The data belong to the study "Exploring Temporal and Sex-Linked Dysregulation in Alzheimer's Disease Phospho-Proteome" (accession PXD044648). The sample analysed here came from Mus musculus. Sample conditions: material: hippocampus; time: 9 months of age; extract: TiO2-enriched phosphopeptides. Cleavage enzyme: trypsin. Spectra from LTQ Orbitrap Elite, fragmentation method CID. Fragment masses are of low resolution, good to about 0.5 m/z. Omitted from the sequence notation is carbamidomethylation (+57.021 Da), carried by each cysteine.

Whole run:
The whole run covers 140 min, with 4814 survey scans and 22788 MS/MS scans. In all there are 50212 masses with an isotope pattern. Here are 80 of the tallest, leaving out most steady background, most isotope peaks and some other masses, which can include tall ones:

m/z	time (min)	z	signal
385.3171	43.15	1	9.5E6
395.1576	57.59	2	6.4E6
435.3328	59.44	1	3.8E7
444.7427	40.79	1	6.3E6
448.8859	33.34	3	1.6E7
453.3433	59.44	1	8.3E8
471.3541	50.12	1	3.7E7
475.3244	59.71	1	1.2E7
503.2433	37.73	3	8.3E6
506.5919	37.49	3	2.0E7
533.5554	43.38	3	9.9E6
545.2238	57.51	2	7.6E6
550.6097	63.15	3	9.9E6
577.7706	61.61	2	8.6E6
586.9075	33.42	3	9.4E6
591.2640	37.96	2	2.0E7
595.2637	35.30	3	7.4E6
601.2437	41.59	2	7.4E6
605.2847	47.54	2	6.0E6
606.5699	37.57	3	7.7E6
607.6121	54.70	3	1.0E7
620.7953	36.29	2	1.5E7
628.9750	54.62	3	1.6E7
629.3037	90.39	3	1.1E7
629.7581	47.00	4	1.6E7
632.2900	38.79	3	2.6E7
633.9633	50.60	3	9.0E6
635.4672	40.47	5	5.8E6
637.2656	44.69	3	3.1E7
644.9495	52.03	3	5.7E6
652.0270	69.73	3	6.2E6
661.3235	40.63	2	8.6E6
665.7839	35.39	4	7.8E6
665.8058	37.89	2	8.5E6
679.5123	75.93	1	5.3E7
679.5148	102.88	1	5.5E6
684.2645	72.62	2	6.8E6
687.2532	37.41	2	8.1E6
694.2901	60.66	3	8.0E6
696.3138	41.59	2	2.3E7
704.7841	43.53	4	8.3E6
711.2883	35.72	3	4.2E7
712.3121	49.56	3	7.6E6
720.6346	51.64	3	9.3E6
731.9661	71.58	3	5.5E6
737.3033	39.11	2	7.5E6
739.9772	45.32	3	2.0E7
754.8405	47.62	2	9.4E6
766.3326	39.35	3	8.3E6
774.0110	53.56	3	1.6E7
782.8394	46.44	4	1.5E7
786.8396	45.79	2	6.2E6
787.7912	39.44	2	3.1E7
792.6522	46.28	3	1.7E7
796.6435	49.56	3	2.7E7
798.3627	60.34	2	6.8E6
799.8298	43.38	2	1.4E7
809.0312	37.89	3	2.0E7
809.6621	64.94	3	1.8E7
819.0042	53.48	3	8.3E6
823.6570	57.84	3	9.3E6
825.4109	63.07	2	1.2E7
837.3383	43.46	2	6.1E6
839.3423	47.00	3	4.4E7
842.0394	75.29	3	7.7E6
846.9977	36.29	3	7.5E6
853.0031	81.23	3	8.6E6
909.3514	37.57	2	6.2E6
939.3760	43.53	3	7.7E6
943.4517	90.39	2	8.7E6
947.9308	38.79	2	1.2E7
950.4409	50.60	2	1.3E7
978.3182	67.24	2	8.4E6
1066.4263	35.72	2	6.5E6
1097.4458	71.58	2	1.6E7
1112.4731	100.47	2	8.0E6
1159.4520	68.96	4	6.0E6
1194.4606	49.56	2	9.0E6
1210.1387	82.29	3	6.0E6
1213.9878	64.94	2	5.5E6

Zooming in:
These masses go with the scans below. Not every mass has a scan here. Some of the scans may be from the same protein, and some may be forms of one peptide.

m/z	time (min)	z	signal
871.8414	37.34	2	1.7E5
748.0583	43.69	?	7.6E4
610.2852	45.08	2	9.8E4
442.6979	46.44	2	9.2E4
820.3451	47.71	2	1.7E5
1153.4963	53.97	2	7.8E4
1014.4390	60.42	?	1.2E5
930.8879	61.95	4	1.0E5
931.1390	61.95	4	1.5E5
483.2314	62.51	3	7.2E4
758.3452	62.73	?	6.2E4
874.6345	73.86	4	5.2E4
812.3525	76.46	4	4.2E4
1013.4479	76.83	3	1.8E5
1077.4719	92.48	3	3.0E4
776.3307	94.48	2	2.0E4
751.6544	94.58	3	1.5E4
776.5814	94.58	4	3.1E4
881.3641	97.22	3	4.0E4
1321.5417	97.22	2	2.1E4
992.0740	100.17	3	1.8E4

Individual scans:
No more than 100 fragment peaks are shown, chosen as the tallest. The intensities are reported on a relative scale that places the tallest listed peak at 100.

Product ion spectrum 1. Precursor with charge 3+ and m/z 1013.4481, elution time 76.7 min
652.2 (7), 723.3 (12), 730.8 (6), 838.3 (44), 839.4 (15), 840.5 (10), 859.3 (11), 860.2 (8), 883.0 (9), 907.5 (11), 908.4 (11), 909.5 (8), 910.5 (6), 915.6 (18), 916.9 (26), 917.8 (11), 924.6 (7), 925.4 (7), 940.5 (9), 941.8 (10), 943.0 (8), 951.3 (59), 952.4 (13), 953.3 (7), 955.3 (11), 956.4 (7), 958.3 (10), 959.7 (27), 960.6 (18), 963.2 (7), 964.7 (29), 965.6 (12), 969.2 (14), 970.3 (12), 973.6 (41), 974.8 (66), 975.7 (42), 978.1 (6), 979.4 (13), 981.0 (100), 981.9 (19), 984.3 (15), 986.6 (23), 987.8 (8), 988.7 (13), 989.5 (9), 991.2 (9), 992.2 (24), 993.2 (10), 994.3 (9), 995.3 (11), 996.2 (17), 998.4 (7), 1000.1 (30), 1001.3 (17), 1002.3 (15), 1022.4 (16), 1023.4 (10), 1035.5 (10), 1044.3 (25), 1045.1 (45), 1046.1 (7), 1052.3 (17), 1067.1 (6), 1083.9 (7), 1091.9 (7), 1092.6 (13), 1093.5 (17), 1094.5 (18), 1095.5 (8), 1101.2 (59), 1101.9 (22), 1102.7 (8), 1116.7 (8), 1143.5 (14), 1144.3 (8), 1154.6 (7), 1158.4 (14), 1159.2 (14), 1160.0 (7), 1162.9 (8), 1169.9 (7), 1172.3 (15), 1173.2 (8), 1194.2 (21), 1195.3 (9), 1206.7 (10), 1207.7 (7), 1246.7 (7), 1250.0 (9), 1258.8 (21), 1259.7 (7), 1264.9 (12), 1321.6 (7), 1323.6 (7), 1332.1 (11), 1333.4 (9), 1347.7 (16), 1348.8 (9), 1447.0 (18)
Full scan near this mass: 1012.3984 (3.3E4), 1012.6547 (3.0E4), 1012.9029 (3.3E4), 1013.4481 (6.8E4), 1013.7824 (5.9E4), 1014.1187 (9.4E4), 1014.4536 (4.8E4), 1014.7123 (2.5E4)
Proposed peptide: KSEPSS[+79.9663]PDHGSSAIEQDLAALDAEM[+15.9949]TQK (confidence 60%); KSEPS[+79.9663]SPDHGSSAIEQDLAALDAEM[+15.9949]TQK (confidence 20%); KS[+79.9663]EPSSPDHGSSAIEQDLAALDAEM[+15.9949]TQK (confidence 15%)
From: 1-phosphatidylinositol 4,5-bisphosphate phosphodiesterase beta-1 (Plcb1, Q9Z1B3)
Labelled peaks (best match): 652.2 = y5, 723.3 = y6, 730.8 = b14++, 838.3 = y7, 839.4 = y7 isotope, 859.3 = b16++, 924.6 = b18-H3PO4++, 951.3 = y8, 952.4 = y8 isotope, 969.2 = y18++, 973.6 = b18++, 981.0 = parent-H3PO4+++, 1000.1 = b19-H2O++, 1022.4 = y9, 1023.4 = y9 isotope, 1044.3 = b20++, 1091.9 = b21-H2O++, 1093.5 = y10, 1101.2 = b21++, 1158.4 = b22++, 1172.3 = b11-NH3 or y22++, 1194.2 = b23++, 1258.8 = b24++, 1321.6 = y12, 1332.1 = b25++, 1347.7 = y25++

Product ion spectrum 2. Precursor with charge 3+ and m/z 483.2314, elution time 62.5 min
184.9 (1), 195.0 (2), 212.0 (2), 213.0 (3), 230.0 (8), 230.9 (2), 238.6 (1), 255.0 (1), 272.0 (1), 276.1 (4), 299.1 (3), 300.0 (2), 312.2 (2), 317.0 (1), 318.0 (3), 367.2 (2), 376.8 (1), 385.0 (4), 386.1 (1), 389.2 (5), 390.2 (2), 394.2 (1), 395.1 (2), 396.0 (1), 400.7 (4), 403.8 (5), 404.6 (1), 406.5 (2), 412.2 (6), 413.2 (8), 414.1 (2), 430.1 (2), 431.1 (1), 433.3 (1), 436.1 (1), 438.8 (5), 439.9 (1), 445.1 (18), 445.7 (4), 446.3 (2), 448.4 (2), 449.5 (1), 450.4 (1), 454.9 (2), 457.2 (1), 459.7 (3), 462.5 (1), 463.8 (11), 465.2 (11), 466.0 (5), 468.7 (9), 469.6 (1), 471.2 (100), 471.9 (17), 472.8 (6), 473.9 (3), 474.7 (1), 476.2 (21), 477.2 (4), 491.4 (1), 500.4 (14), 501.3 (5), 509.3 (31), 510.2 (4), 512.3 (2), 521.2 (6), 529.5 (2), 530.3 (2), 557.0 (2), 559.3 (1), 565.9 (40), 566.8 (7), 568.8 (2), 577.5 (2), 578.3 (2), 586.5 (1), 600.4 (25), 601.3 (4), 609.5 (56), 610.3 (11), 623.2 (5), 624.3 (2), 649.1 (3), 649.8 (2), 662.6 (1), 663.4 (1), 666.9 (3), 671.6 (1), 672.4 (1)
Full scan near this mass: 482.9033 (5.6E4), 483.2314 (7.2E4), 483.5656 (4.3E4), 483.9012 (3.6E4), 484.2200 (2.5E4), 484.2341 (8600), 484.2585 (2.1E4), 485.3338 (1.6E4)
Proposed peptide: DNSIQ[+0.9840]HEFSLTR (confidence 50%); DN[+0.9840]SIQHEFSLTR (confidence 45%)
From: Thy-1 membrane glycoprotein (Thy1, P01831)
Labelled peaks (best match): 230.0 = b2, 276.1 = y2, 299.1 = b3-H2O, 389.2 = y3, 390.2 = y3 isotope, 413.2 = b7++ or b4-NH3, 430.1 = b4, 445.1 = y7++ or y11+++, 476.2 = y4, 477.2 = y4 isotope, 509.3 = y8++, 565.9 = y9++, 609.5 = y10++, 623.2 = y5, 624.3 = y5 isotope

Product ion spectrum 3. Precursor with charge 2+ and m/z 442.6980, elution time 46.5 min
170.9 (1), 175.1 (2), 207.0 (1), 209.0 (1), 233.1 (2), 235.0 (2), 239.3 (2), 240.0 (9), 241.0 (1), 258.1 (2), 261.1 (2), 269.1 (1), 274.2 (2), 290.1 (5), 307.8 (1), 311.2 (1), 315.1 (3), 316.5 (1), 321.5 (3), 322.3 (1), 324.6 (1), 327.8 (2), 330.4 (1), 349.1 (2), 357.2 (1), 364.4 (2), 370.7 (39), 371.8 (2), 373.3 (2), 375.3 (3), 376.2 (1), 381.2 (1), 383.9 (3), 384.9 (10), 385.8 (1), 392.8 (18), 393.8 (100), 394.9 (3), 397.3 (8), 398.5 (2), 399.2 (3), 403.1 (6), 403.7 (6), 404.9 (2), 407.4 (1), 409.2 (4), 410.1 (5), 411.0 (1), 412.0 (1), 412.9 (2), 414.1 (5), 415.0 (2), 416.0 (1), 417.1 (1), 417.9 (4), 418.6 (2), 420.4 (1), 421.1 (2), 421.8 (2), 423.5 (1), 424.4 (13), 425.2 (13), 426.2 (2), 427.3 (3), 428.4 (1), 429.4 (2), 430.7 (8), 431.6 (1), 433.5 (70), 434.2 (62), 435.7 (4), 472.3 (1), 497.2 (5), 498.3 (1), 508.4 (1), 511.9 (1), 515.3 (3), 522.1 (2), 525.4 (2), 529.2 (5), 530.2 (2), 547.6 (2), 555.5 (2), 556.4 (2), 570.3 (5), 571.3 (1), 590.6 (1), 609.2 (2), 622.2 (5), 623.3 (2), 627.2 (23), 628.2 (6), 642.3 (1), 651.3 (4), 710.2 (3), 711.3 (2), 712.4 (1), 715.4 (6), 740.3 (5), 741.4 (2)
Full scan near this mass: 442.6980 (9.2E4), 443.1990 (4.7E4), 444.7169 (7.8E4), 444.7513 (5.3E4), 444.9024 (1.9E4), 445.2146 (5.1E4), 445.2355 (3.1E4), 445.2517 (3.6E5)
Proposed peptide: GSLGS[+79.9663]LDR (confidence 99%)
From: Splicing regulator ARVCF (Arvcf, P98203)
Labelled peaks: 175.1 = y1, 240.0 = b3-H2O, 258.1 = b3, 290.1 = y2, 315.1 = b4, 370.7 = y6++, 393.8 = parent-H3PO4++, 403.1 = y3, 433.5 = parent-H2O++, 497.2 = b6-H3PO4, 498.3 = b6-H3PO4 isotope, 529.2 = y5-H3PO4, 530.2 = y5-H3PO4 isotope, 570.3 = y4, 571.3 = y4 isotope, 609.2 = y5-H2O, 627.2 = y5, 628.2 = y5 isotope, 710.2 = b7, 740.3 = y6, 741.4 = y6 isotope

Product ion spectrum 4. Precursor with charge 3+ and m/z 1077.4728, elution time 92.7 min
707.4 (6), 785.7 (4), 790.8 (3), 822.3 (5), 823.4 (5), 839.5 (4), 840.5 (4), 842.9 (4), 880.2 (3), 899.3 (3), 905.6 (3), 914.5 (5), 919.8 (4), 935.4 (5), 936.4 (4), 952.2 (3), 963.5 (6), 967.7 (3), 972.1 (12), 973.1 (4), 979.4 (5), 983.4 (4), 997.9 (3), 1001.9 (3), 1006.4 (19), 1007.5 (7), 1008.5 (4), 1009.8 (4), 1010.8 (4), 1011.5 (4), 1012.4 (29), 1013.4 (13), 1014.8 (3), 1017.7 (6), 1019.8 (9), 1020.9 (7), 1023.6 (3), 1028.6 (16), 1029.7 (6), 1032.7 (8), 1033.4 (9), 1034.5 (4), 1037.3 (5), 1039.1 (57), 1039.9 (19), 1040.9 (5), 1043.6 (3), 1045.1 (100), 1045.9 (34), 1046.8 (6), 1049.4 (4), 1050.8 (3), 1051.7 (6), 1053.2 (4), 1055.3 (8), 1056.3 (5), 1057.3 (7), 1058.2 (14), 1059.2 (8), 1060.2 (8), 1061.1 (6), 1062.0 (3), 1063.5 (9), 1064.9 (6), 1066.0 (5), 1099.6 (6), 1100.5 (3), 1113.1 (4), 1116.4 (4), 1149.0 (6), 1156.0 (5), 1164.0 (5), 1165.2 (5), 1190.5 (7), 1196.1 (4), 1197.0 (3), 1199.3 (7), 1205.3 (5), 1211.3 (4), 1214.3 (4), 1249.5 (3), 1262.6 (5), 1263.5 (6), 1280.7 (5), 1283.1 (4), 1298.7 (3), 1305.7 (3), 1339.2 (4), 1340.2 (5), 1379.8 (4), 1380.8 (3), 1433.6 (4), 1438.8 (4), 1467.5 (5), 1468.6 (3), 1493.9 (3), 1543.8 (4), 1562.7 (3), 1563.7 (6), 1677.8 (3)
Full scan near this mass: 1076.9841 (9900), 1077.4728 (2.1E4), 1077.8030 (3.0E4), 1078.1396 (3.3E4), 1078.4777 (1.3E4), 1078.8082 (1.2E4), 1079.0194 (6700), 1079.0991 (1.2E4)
Proposed peptide: KKS[+79.9663]EPSS[+79.9663]PDHGSSAIEQDLAALDAEMTQK (confidence 45%); KKSEPS[+79.9663]S[+79.9663]PDHGSSAIEQDLAALDAEMTQK (confidence 40%); KKS[+79.9663]EPS[+79.9663]SPDHGSSAIEQDLAALDAEMTQK (confidence 10%)
From: 1-phosphatidylinositol 4,5-bisphosphate phosphodiesterase beta-1 (Plcb1, Q9Z1B3)
Labelled peaks (best match): 707.4 = y6, 822.3 = y7, 914.5 = b17-H3PO4++, 935.4 = y8, 936.4 = y8 isotope, 972.1 = b18-H3PO4++, 1006.4 = y9, 1007.5 = y9 isotope, 1028.6 = b19-H3PO4++, 1045.1 = parent-H3PO4+++, 1058.2 = y20++, 1116.4 = b9, 1305.7 = y12, 1562.7 = y14

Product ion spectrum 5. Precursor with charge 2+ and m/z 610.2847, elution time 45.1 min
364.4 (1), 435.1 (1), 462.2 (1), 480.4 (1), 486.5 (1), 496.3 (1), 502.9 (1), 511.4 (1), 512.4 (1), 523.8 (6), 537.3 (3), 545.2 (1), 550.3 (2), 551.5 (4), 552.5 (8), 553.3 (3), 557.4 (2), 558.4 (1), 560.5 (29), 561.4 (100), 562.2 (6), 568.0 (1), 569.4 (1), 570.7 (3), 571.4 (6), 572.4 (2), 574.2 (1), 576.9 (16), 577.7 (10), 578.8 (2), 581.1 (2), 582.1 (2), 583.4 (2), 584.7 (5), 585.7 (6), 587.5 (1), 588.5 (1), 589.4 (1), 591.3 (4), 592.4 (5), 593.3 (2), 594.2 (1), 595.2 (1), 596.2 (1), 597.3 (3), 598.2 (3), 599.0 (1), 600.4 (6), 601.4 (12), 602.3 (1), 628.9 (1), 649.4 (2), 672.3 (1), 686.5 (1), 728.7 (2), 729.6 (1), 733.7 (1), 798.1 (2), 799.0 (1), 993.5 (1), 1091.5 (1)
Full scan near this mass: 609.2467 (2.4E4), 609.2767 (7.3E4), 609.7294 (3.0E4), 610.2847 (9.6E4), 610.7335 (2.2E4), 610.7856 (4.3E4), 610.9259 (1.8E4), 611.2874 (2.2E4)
Proposed peptide: KLEYDSGS[+79.9663]LK (confidence 55%); KLEYDS[+79.9663]GSLK (confidence 40%)
From: Neuron navigator 1 (Nav1, Q8CH77)
Labelled peaks (best match): 561.4 = parent-H3PO4++, 571.4 = y5, 572.4 = y5 isotope, 601.4 = parent-H2O++

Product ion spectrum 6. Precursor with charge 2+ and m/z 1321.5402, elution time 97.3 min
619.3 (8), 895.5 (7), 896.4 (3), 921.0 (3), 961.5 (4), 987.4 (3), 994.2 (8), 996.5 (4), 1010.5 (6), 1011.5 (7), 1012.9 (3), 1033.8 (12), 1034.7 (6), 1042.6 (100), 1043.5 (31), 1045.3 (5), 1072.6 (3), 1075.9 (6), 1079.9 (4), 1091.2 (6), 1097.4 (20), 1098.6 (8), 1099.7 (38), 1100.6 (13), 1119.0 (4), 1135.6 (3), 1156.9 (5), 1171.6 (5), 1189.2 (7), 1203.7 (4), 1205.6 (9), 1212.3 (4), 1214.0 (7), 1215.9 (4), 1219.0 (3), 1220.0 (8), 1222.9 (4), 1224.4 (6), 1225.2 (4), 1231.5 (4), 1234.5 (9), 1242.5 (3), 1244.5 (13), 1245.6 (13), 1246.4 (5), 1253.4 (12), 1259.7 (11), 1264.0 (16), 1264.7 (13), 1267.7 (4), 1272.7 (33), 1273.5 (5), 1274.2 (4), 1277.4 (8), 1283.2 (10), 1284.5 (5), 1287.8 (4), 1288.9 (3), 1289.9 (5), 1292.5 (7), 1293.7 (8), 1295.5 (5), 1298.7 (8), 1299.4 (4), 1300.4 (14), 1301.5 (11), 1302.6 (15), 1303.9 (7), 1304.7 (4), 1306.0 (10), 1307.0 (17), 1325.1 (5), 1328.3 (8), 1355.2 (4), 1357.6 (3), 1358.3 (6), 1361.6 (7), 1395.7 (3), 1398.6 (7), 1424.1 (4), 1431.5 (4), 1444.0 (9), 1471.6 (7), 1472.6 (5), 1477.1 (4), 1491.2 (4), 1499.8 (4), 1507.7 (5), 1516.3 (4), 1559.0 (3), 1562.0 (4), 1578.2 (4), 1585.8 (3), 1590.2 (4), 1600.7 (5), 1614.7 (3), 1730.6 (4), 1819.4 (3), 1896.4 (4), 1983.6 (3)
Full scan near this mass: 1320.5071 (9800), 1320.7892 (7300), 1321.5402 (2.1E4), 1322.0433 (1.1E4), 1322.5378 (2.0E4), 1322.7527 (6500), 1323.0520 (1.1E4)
Proposed peptide: S[+79.9663]YNNPPCEENLFSDYISEVER (confidence 98%)
From: Glutamate receptor ionotropic, NMDA 2B (Grin2b, Q01097)
Labelled peaks: 619.3 = y5, 895.5 = y7, 896.4 = y7 isotope, 994.2 = y16++, 1010.5 = y8, 1042.6 = y17++, 1097.4 = y9, 1098.6 = y9 isotope, 1099.7 = y18++, 1244.5 = y10, 1272.7 = parent-H3PO4++, 1300.4 = b11-H3PO4, 1301.5 = b11-H3PO4 isotope, 1357.6 = y11, 1398.6 = b11, 1471.6 = y12, 1472.6 = y12 isotope, 1600.7 = y13, 1614.7 = b13-H2O, 1730.6 = b14-NH3

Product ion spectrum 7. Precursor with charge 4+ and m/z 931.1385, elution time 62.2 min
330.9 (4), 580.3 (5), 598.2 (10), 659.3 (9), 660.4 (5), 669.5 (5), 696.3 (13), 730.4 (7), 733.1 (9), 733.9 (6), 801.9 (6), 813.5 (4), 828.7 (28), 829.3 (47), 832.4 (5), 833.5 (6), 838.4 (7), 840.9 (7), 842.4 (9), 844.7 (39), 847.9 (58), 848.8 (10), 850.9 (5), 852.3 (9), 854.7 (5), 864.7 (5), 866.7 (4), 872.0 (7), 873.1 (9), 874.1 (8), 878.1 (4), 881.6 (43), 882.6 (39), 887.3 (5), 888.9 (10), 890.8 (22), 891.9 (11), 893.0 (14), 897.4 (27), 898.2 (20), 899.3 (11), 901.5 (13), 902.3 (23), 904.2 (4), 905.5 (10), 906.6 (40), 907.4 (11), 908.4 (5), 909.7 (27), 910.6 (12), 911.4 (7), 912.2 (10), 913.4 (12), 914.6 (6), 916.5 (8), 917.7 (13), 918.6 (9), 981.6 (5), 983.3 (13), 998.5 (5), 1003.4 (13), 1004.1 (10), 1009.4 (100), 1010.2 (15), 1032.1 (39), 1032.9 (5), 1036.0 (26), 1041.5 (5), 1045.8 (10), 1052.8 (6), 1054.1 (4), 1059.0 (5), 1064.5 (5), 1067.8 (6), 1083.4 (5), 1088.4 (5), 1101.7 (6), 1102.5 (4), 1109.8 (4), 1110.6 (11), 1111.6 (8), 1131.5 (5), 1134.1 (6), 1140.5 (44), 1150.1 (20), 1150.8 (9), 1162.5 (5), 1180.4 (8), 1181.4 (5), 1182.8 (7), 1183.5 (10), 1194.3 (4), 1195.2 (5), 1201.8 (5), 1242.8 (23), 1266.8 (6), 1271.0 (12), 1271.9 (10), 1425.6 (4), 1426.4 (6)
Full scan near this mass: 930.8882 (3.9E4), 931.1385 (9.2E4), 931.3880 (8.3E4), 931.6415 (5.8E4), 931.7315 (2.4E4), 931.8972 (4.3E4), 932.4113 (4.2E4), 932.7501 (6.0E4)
Proposed peptide: NST[+79.9663]PSEPDSGQGPPAEEEEGEEEAAKEEAEAQGVR isolated at M+1 (confidence 40%); NS[+79.9663]TPSEPDSGQGPPAEEEEGEEEAAKEEAEAQGVR isolated at M+1 (confidence 25%); NSTPS[+79.9663]EPDSGQGPPAEEEEGEEEAAKEEAEAQGVR isolated at M+1 (confidence 15%); N[+0.9840]STPSEPDS[+79.9663]GQGPPAEEEEGEEEAAKEEAEAQGVR (confidence 5%)
From: Hepatoma-derived growth factor (Hdgf, P51859)
Labelled peaks (best match): 598.2 = b6-H3PO4, 659.3 = y6, 660.4 = y6 isotope, 696.3 = b6, 730.4 = y7, 847.9 = y24+++, 890.8 = y25+++, 897.4 = b9-H3PO4, 906.6 = parent-H3PO4++++, 909.7 = y26+++, 916.5 = y17++, 1009.4 = y29+++, 1045.8 = y19++, 1054.1 = b21-H3PO4++, 1180.4 = b11, 1181.4 = b11 isotope, 1194.3 = y22++, 1242.8 = y23++, 1271.0 = y24++

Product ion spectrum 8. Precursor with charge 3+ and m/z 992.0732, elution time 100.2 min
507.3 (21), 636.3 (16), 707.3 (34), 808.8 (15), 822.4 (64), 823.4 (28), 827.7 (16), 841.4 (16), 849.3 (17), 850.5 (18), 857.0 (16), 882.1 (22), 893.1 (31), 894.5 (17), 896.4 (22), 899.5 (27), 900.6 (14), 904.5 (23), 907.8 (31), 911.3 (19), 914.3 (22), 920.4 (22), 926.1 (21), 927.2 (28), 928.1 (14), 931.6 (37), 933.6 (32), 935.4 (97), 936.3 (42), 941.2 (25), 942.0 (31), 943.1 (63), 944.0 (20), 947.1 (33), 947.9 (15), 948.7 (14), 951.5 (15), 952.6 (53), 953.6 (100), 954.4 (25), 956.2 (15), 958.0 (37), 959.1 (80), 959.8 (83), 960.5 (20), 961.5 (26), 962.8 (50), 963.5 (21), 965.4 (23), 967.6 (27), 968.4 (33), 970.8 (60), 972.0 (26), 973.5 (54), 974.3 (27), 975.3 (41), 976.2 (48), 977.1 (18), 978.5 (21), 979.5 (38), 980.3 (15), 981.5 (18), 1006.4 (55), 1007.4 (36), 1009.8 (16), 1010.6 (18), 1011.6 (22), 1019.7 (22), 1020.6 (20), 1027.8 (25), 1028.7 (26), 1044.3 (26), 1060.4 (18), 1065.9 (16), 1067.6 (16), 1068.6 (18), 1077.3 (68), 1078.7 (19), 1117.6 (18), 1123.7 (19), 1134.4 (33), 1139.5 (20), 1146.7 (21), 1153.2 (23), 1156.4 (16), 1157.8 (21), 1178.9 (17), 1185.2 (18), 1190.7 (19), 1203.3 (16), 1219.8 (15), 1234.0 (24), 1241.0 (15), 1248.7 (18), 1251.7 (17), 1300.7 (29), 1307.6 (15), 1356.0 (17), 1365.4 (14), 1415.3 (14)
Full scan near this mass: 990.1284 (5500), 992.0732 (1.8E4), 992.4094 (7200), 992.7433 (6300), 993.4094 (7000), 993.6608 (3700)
Proposed peptide: SEPSS[+79.9663]PDHGSS[+79.9663]AIEQDLAALDAEMTQK (confidence 25%); SEPSS[+79.9663]PDHGS[+79.9663]SAIEQDLAALDAEMTQK (confidence 15%); SEPS[+79.9663]S[+79.9663]PDHGSSAIEQDLAALDAEMTQK (confidence 10%); S[+79.9663]EPSS[+79.9663]PDHGSSAIEQDLAALDAEMTQK (confidence 10%)
From: 1-phosphatidylinositol 4,5-bisphosphate phosphodiesterase beta-1 (Plcb1, Q9Z1B3), if the peptide is right
Labelled peaks (best match): 507.3 = y4, 636.3 = y5, 707.3 = y6, 822.4 = y7, 823.4 = y7 isotope, 893.1 = b16++, 935.4 = y8, 936.3 = y8 isotope, 956.2 = b9-H2O, 959.8 = parent-H3PO4+++, 1006.4 = y9, 1007.4 = y9 isotope, 1060.4 = y10-NH3, 1077.3 = b20++ or y10, 1134.4 = b21++, 1190.7 = y11

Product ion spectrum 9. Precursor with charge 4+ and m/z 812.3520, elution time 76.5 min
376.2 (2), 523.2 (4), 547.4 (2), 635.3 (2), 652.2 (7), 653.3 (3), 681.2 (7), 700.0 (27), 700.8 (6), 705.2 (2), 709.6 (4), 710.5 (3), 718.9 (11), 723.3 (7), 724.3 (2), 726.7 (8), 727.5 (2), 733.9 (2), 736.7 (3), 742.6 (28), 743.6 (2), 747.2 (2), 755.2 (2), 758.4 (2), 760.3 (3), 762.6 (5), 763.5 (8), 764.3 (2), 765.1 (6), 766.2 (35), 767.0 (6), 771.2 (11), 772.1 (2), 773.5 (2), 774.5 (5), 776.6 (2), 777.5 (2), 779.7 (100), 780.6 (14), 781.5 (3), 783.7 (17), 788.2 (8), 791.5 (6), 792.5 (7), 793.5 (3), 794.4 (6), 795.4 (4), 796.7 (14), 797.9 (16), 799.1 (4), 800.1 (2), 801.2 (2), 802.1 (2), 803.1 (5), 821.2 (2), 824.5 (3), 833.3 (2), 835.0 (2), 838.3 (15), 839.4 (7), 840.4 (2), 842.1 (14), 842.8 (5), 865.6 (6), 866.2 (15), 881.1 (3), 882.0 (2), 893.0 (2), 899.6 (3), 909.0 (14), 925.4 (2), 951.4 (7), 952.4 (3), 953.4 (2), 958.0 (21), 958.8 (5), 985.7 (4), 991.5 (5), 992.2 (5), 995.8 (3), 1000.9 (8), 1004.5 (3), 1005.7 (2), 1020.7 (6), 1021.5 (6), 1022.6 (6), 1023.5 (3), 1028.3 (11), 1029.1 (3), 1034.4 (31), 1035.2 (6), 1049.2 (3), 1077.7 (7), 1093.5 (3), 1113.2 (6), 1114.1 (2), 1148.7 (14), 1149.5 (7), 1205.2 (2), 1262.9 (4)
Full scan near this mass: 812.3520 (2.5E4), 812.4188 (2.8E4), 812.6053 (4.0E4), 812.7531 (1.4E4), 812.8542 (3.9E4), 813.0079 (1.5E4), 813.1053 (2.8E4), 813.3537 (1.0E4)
Proposed peptide: KKSEPSS[+79.9663]PDHGS[+79.9663]SAIEQDLAALDAEM[+15.9949]TQK (confidence 30%); KKSEPSS[+79.9663]PDHGSS[+79.9663]AIEQDLAALDAEM[+15.9949]TQK (confidence 15%); KKSEPS[+79.9663]S[+79.9663]PDHGSSAIEQDLAALDAEM[+15.9949]TQK (confidence 10%); KKS[+79.9663]EPSS[+79.9663]PDHGSSAIEQDLAALDAEM[+15.9949]TQK (confidence 10%)
From: 1-phosphatidylinositol 4,5-bisphosphate phosphodiesterase beta-1 (Plcb1, Q9Z1B3), if the peptide is right
Labelled peaks (best match): 376.2 = y3, 523.2 = y4, 652.2 = y5, 653.3 = y5 isotope, 718.9 = b19+++, 723.3 = y6, 724.3 = y6 isotope, 742.6 = b20+++ or b13++, 766.2 = b21+++, 771.2 = b22-H3PO4+++, 824.5 = b7, 838.3 = y7, 839.4 = y7 isotope, 842.1 = b23+++, 909.0 = b25+++, 951.4 = y8, 952.4 = y8 isotope, 958.0 = b26+++, 1022.6 = y9, 1023.5 = y9 isotope, 1034.4 = b28+++, 1093.5 = y10, 1148.7 = b21++

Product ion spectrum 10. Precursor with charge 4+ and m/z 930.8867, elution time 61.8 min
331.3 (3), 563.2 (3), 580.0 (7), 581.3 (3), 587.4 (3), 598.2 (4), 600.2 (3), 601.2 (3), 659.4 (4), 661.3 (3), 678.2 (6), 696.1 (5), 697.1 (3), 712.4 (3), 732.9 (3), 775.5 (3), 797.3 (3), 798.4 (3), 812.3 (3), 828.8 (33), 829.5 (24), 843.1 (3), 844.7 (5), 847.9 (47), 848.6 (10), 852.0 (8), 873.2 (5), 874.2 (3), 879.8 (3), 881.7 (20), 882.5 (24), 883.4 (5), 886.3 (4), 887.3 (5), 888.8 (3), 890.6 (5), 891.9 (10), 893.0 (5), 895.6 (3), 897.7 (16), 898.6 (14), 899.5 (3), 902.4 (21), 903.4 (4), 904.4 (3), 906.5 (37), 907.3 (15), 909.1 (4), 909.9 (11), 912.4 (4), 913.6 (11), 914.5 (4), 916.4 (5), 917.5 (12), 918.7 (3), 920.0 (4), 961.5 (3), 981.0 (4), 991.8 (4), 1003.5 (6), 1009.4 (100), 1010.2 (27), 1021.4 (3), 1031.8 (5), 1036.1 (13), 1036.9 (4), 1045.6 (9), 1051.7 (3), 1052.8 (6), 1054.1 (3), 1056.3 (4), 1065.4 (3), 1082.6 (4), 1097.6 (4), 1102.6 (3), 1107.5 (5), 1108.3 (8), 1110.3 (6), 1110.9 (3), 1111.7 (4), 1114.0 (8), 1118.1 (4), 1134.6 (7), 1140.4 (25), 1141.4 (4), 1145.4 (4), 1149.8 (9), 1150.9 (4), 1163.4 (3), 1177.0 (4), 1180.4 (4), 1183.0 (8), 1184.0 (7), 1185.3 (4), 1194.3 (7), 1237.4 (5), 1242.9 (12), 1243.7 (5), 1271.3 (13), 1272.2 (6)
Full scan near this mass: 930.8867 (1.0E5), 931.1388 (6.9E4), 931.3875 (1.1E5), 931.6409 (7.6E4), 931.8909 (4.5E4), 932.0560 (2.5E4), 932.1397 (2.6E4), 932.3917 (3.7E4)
Proposed peptide: NST[+79.9663]PSEPDSGQGPPAEEEEGEEEAAKEEAEAQGVR (confidence 50%); NS[+79.9663]TPSEPDSGQGPPAEEEEGEEEAAKEEAEAQGVR (confidence 30%); NSTPS[+79.9663]EPDSGQGPPAEEEEGEEEAAKEEAEAQGVR (confidence 10%)
From: Hepatoma-derived growth factor (Hdgf, P51859)
Labelled peaks (best match): 331.3 = y3, 598.2 = b6-H3PO4, 659.4 = y6, 696.1 = b6, 697.1 = b6 isotope, 828.8 = y23+++, 847.9 = y24+++, 852.0 = y16++, 906.5 = parent-H3PO4++++, 1009.4 = y29+++, 1045.6 = y19++, 1180.4 = b11, 1183.0 = b23-H3PO4++, 1237.4 = b12, 1242.9 = y23++, 1271.3 = y24++

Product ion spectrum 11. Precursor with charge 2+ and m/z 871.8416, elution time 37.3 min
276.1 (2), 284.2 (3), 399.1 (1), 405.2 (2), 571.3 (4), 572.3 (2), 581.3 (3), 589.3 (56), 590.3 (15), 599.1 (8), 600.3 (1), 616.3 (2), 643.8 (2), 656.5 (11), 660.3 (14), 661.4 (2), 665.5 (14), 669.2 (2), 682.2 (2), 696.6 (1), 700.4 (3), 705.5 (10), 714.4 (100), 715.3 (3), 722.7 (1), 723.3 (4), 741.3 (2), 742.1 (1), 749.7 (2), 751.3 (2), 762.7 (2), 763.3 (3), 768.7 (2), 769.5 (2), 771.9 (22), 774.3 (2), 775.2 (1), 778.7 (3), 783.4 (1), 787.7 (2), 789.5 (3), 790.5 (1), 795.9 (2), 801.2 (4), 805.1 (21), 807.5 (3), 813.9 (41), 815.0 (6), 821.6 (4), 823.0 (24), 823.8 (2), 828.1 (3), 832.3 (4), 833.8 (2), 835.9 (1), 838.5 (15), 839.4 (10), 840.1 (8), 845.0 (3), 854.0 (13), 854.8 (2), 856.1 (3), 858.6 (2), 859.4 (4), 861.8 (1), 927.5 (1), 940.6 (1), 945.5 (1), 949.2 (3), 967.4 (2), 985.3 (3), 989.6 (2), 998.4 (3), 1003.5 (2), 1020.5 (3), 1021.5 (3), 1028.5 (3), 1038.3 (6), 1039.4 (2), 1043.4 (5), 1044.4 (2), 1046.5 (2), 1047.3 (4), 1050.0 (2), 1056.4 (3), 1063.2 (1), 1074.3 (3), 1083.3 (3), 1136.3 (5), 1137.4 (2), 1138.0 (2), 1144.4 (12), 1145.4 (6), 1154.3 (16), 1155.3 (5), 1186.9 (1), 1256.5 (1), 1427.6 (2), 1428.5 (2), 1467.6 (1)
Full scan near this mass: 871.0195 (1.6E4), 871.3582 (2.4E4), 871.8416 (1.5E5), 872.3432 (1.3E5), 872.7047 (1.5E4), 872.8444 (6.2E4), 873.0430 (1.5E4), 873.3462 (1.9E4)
Proposed peptide: EADPGETS[+79.9663]SEAPSETR (confidence 50%); EADPGETSS[+79.9663]EAPSETR (confidence 45%)
From: 1-phosphatidylinositol 4,5-bisphosphate phosphodiesterase beta-1 (Plcb1, Q9Z1B3)
Labelled peaks (best match): 581.3 = b6-H2O, 589.3 = y5, 590.3 = y5 isotope, 599.1 = b6, 600.3 = b6 isotope, 660.3 = y6, 661.4 = y6 isotope, 665.5 = y13-H3PO4++ or y12++, 682.2 = b7-H2O, 700.4 = b7, 705.5 = y13-H2O++, 714.4 = y13++, 771.9 = y14++, 789.5 = y7, 790.5 = y7 isotope, 807.5 = y15++, 823.0 = parent-H3PO4++, 859.4 = y8-NH3, 945.5 = y9-H3PO4, 985.3 = b10-H3PO4, 1043.4 = y9, 1044.4 = y9 isotope, 1046.5 = y10-H3PO4, 1056.4 = b11-H3PO4, 1083.3 = b10, 1136.3 = b11-H2O, 1137.4 = b11-H2O isotope, 1144.4 = y10, 1145.4 = y10 isotope, 1154.3 = b11, 1155.3 = b11 isotope, 1427.6 = y13, 1428.5 = y13 isotope

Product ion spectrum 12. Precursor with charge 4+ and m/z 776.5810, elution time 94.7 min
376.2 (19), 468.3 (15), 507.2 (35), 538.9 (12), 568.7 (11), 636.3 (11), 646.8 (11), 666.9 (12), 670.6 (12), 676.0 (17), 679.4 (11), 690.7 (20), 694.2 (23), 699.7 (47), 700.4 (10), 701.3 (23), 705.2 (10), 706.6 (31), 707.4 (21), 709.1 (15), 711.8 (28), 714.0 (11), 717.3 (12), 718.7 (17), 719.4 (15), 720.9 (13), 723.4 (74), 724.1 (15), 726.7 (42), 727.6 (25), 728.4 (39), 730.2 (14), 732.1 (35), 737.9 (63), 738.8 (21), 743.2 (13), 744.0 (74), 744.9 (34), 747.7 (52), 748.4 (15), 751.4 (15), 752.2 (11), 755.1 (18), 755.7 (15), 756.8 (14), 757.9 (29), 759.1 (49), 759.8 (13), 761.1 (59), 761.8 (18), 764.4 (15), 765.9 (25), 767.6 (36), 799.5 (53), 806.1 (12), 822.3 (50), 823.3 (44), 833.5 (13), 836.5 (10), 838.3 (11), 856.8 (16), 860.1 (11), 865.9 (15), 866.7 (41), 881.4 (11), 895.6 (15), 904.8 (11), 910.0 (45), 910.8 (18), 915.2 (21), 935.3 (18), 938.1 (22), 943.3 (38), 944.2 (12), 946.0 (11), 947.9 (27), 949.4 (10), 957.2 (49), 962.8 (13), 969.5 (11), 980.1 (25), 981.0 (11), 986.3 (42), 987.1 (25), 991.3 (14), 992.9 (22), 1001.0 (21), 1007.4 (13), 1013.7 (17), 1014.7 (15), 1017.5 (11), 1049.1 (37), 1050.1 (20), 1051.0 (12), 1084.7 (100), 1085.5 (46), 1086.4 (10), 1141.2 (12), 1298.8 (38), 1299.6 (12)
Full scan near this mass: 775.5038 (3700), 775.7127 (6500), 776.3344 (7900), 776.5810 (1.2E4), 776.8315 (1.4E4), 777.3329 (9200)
Proposed peptide: KSEPS[+79.9663]S[+79.9663]PDHGSSAIEQDLAALDAEMTQK isolated at M+1 (confidence 20%); KS[+79.9663]EPSS[+79.9663]PDHGSSAIEQDLAALDAEMTQK isolated at M+1 (confidence 20%); KSEPSS[+79.9663]PDHGS[+79.9663]SAIEQDLAALDAEMTQK isolated at M+1 (confidence 20%); KSEPSS[+79.9663]PDHGSS[+79.9663]AIEQDLAALDAEMTQK isolated at M+1 (confidence 5%)
From: 1-phosphatidylinositol 4,5-bisphosphate phosphodiesterase beta-1 (Plcb1, Q9Z1B3), if the peptide is right
Labelled peaks (best match): 376.2 = y3, 507.2 = y4, 636.3 = y5, 723.4 = b20+++, 761.1 = b21+++, 799.5 = b22+++ or y23-H3PO4+++, 822.3 = y7, 838.3 = y15++, 910.0 = b25+++, 935.3 = y8, 957.2 = b17++, 1013.7 = b18++, 1049.1 = b19++, 1084.7 = b20++, 1141.2 = b21++, 1298.8 = b24++

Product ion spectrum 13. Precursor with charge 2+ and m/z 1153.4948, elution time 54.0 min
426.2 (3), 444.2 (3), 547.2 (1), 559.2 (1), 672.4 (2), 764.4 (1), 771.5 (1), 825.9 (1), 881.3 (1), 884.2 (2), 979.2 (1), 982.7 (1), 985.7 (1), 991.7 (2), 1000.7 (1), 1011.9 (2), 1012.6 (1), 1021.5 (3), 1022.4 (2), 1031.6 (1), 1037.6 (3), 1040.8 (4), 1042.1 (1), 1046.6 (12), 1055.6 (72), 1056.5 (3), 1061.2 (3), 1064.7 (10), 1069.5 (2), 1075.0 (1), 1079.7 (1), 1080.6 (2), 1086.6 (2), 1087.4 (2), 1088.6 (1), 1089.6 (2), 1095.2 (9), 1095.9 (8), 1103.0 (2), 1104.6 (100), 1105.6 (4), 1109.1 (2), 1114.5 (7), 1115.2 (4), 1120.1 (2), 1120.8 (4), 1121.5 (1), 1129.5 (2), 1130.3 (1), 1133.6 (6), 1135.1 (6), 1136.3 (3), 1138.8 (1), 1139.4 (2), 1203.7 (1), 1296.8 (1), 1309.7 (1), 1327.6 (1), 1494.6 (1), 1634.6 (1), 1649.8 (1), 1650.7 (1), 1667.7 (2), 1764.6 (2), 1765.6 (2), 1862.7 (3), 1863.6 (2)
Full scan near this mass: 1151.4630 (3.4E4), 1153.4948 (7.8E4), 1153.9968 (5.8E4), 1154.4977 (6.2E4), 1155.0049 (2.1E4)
Proposed peptide: KGS[+79.9663]AEGSS[+79.9663]DEEGKLVIDEPAK (confidence 40%); KGS[+79.9663]AEGS[+79.9663]SDEEGKLVIDEPAK (confidence 35%); KGSAEGS[+79.9663]S[+79.9663]DEEGKLVIDEPAK (confidence 20%)
From: Hepatoma-derived growth factor (Hdgf, P51859)
Labelled peaks (best match): 426.2 = y4-H2O, 444.2 = y4, 672.4 = y6, 881.3 = b9-H3PO4, 1011.9 = y19-H3PO4++, 1040.8 = y20-H3PO4++, 1061.2 = y19++, 1104.6 = parent-H3PO4++, 1862.7 = b17, 1863.6 = b17 isotope

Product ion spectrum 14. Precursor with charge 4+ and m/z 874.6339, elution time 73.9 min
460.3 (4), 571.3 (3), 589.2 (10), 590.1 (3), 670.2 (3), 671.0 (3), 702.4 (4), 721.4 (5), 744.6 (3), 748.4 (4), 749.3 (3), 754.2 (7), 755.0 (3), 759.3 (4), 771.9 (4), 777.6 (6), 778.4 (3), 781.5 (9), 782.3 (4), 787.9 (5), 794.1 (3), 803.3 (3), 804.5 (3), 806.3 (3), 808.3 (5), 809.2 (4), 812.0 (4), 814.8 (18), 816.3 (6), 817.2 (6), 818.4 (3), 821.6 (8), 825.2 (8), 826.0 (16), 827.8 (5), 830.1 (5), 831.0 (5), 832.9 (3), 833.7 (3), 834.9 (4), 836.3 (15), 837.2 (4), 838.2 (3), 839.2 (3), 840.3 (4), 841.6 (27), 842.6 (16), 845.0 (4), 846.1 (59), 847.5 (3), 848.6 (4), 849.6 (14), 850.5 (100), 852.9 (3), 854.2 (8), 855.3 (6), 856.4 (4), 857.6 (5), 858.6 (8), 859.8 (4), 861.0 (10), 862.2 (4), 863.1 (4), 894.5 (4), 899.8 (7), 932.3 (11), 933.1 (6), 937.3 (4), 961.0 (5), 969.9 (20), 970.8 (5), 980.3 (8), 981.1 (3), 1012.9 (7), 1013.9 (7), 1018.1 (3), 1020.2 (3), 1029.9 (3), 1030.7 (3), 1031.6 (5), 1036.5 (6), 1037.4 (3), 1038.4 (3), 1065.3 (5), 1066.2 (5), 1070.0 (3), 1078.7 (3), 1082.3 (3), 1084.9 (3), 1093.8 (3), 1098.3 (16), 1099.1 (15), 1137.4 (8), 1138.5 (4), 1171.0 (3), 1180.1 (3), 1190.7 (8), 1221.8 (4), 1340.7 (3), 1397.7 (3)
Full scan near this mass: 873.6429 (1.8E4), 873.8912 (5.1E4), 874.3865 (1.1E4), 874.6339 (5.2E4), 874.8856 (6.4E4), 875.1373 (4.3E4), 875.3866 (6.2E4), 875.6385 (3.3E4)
Proposed peptide: YS[+79.9663]GHDDLIRSDVS[+79.9663]DISTHTVTYGNIEGNAAK (confidence 35%); YSGHDDLIRS[+79.9663]DVS[+79.9663]DISTHTVTYGNIEGNAAK (confidence 35%); YSGHDDLIRS[+79.9663]DVSDIS[+79.9663]THTVTYGNIEGNAAK (confidence 5%); YS[+79.9663]GHDDLIRSDVSDIS[+79.9663]THTVTYGNIEGNAAK (confidence 5%)
From: Glutamate receptor ionotropic, NMDA 2B (Grin2b, Q01097), if the peptide is right
Labelled peaks (best match): 460.3 = y5, 589.2 = y6, 590.1 = y6 isotope, 702.4 = y7, 816.3 = y8, 850.5 = parent-H3PO4++++, 861.0 = b14++, 932.3 = b24+++, 969.9 = b25+++, 1036.5 = y10, 1037.4 = y10 isotope

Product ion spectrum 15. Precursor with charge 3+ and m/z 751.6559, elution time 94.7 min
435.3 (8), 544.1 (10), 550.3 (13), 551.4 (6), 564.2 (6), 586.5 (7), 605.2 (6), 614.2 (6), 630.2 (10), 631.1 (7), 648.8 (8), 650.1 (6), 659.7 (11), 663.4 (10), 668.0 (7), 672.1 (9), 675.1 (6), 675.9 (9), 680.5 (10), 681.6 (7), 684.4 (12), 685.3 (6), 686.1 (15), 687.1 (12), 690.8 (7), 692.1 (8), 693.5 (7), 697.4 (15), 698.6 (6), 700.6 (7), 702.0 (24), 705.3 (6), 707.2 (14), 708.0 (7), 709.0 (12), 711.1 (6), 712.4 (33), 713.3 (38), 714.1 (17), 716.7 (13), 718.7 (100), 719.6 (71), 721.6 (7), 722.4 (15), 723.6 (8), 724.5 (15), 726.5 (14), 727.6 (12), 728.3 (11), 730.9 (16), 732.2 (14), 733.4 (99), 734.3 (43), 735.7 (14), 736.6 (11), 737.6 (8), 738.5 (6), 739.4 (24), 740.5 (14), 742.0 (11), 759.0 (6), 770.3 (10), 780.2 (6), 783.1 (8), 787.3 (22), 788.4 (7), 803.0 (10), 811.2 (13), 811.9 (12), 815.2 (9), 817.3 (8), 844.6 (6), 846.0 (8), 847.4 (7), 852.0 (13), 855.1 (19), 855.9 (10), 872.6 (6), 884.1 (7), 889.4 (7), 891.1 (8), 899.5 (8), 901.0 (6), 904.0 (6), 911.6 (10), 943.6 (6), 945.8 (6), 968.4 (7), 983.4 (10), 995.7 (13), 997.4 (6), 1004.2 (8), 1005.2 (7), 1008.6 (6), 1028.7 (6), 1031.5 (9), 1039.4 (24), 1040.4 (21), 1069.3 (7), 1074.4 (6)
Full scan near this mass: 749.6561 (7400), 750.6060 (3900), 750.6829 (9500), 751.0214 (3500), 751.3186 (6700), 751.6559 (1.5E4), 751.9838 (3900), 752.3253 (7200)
Proposed peptide: NMANLSGVN[+0.9840]GS[+79.9663]PQS[+79.9663]ALDFIR isolated at M+1 (confidence 85%)
From: Glutamate receptor ionotropic, NMDA 2B (Grin2b, Q01097)
Labelled peaks: 435.3 = y3, 544.1 = b5, 550.3 = y4, 551.4 = y4 isotope, 663.4 = y5, 675.9 = y11++, 718.7 = parent-H3PO4+++, 733.4 = y12++, 783.1 = y13++, 787.3 = b8, 788.4 = b8 isotope, 852.0 = b16++, 855.1 = y15++, 911.6 = y16++, 1004.2 = y18++, 1039.4 = b19++

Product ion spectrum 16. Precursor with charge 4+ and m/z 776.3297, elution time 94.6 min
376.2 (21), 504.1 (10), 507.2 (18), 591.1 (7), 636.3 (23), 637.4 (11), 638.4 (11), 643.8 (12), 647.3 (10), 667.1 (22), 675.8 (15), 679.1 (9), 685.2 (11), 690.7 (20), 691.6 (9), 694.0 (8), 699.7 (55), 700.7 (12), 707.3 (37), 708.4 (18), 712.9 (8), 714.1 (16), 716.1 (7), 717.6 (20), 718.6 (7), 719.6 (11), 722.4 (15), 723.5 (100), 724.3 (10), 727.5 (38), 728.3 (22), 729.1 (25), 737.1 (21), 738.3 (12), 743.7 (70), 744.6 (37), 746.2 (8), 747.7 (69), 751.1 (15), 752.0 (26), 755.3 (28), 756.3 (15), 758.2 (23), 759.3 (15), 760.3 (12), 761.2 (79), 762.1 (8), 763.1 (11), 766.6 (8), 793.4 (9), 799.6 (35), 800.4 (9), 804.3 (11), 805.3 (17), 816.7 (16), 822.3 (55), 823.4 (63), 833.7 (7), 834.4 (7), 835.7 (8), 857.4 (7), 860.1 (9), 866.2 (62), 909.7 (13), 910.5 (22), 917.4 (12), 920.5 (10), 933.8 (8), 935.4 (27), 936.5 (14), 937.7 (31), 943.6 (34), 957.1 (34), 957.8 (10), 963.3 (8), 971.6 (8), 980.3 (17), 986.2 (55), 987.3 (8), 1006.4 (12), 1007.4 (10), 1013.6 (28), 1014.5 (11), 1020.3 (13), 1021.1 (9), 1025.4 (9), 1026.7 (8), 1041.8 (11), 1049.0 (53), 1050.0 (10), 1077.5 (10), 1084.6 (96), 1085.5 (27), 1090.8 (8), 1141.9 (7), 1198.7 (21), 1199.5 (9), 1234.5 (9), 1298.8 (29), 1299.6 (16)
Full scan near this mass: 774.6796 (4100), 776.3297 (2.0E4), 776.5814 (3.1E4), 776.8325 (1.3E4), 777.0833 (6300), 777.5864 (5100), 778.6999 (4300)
Proposed peptide: KS[+79.9663]EPSS[+79.9663]PDHGSSAIEQDLAALDAEMTQK (confidence 30%); KSEPS[+79.9663]S[+79.9663]PDHGSSAIEQDLAALDAEMTQK (confidence 20%); KSEPSS[+79.9663]PDHGSS[+79.9663]AIEQDLAALDAEMTQK (confidence 15%); KS[+79.9663]EPS[+79.9663]SPDHGSSAIEQDLAALDAEMTQK (confidence 10%)
From: 1-phosphatidylinositol 4,5-bisphosphate phosphodiesterase beta-1 (Plcb1, Q9Z1B3), if the peptide is right
Labelled peaks (best match): 376.2 = y3, 504.1 = b4-H2O or y9++, 507.2 = y4, 636.3 = y5, 637.4 = y5 isotope, 707.3 = y6, 708.4 = y6 isotope, 723.5 = b20+++, 752.0 = parent-H3PO4++++, 758.2 = b6-H2O, 761.2 = b21+++, 766.6 = b22-H3PO4+++, 799.6 = b22+++ or y23-H3PO4+++, 822.3 = y7, 823.4 = b23+++, 833.7 = b24-H3PO4+++, 835.7 = b15++, 866.2 = b24+++, 917.4 = y17++ or y8-H2O, 935.4 = y8, 936.5 = y8 isotope, 943.6 = b26+++, 957.1 = b17++, 1006.4 = y9, 1013.6 = b18++, 1049.0 = b19++, 1077.5 = y10, 1084.6 = b20++, 1198.7 = b22++ or y23-H3PO4++, 1298.8 = b24++

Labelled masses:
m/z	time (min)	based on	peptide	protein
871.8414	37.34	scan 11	EADPGETS[+79.9663]SEAPSETR (site uncertain)	Plcb1
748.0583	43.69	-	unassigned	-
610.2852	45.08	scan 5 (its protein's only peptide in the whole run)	KLEYDSGS[+79.9663]LK (site uncertain)	Nav1 (rests on one peptide)
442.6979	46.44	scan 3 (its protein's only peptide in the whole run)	GSLGS[+79.9663]LDR	Arvcf (rests on one peptide)
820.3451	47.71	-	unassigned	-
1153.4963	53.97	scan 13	KGS[+79.9663]AEGSS[+79.9663]DEEGKLVIDEPAK (site uncertain)	Hdgf
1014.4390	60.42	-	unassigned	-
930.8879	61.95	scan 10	NST[+79.9663]PSEPDSGQGPPAEEEEGEEEAAKEEAEAQGVR (site uncertain)	Hdgf
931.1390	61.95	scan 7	NST[+79.9663]PSEPDSGQGPPAEEEEGEEEAAKEEAEAQGVR isolated at M+1 (modification uncertain)	Hdgf
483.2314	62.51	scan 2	DNSIQ[+0.9840]HEFSLTR (site uncertain)	Thy1
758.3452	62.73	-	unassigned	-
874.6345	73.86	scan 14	YS[+79.9663]GHDDLIRSDVS[+79.9663]DISTHTVTYGNIEGNAAK (only a guess)	Grin2b, if the peptide is right
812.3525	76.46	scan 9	KKSEPSS[+79.9663]PDHGS[+79.9663]SAIEQDLAALDAEM[+15.9949]TQK (only a guess)	Plcb1, if the peptide is right
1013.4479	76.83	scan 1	KSEPSS[+79.9663]PDHGSSAIEQDLAALDAEM[+15.9949]TQK (site uncertain)	Plcb1
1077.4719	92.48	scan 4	KKS[+79.9663]EPSS[+79.9663]PDHGSSAIEQDLAALDAEMTQK (site uncertain)	Plcb1
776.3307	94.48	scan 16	KS[+79.9663]EPSS[+79.9663]PDHGSSAIEQDLAALDAEMTQK (only a guess)	Plcb1, if the peptide is right
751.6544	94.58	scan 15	NMANLSGVN[+0.9840]GS[+79.9663]PQS[+79.9663]ALDFIR isolated at M+1	Grin2b
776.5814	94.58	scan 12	KSEPS[+79.9663]S[+79.9663]PDHGSSAIEQDLAALDAEMTQK isolated at M+1 (only a guess)	Plcb1, if the peptide is right
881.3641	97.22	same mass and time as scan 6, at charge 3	S[+79.9663]YNNPPCEENLFSDYISEVER	Grin2b
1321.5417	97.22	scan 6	S[+79.9663]YNNPPCEENLFSDYISEVER	Grin2b
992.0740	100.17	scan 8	SEPSS[+79.9663]PDHGSS[+79.9663]AIEQDLAALDAEMTQK (only a guess)	Plcb1, if the peptide is right

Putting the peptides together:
- Scans 1, 4 and 11: 3 peptides of 1-phosphatidylinositol 4,5-bisphosphate phosphodiesterase beta-1 (Plcb1, Q9Z1B3). These scans cover residues 841-856 and 976-1004 of its 1216 residues. Scans 8, 9, 12 and 16 may belong here too.
- Scans 6 and 15: 2 peptides of Glutamate receptor ionotropic, NMDA 2B (Grin2b, Q01097). These scans cover residues 907-926 and 948-968 of its 1482 residues. Scan 14 may belong here too.
- Scans 7, 10 and 13: 2 peptides of Hepatoma-derived growth factor (Hdgf, P51859). These scans cover residues 126-146 and 198-232 of its 237 residues.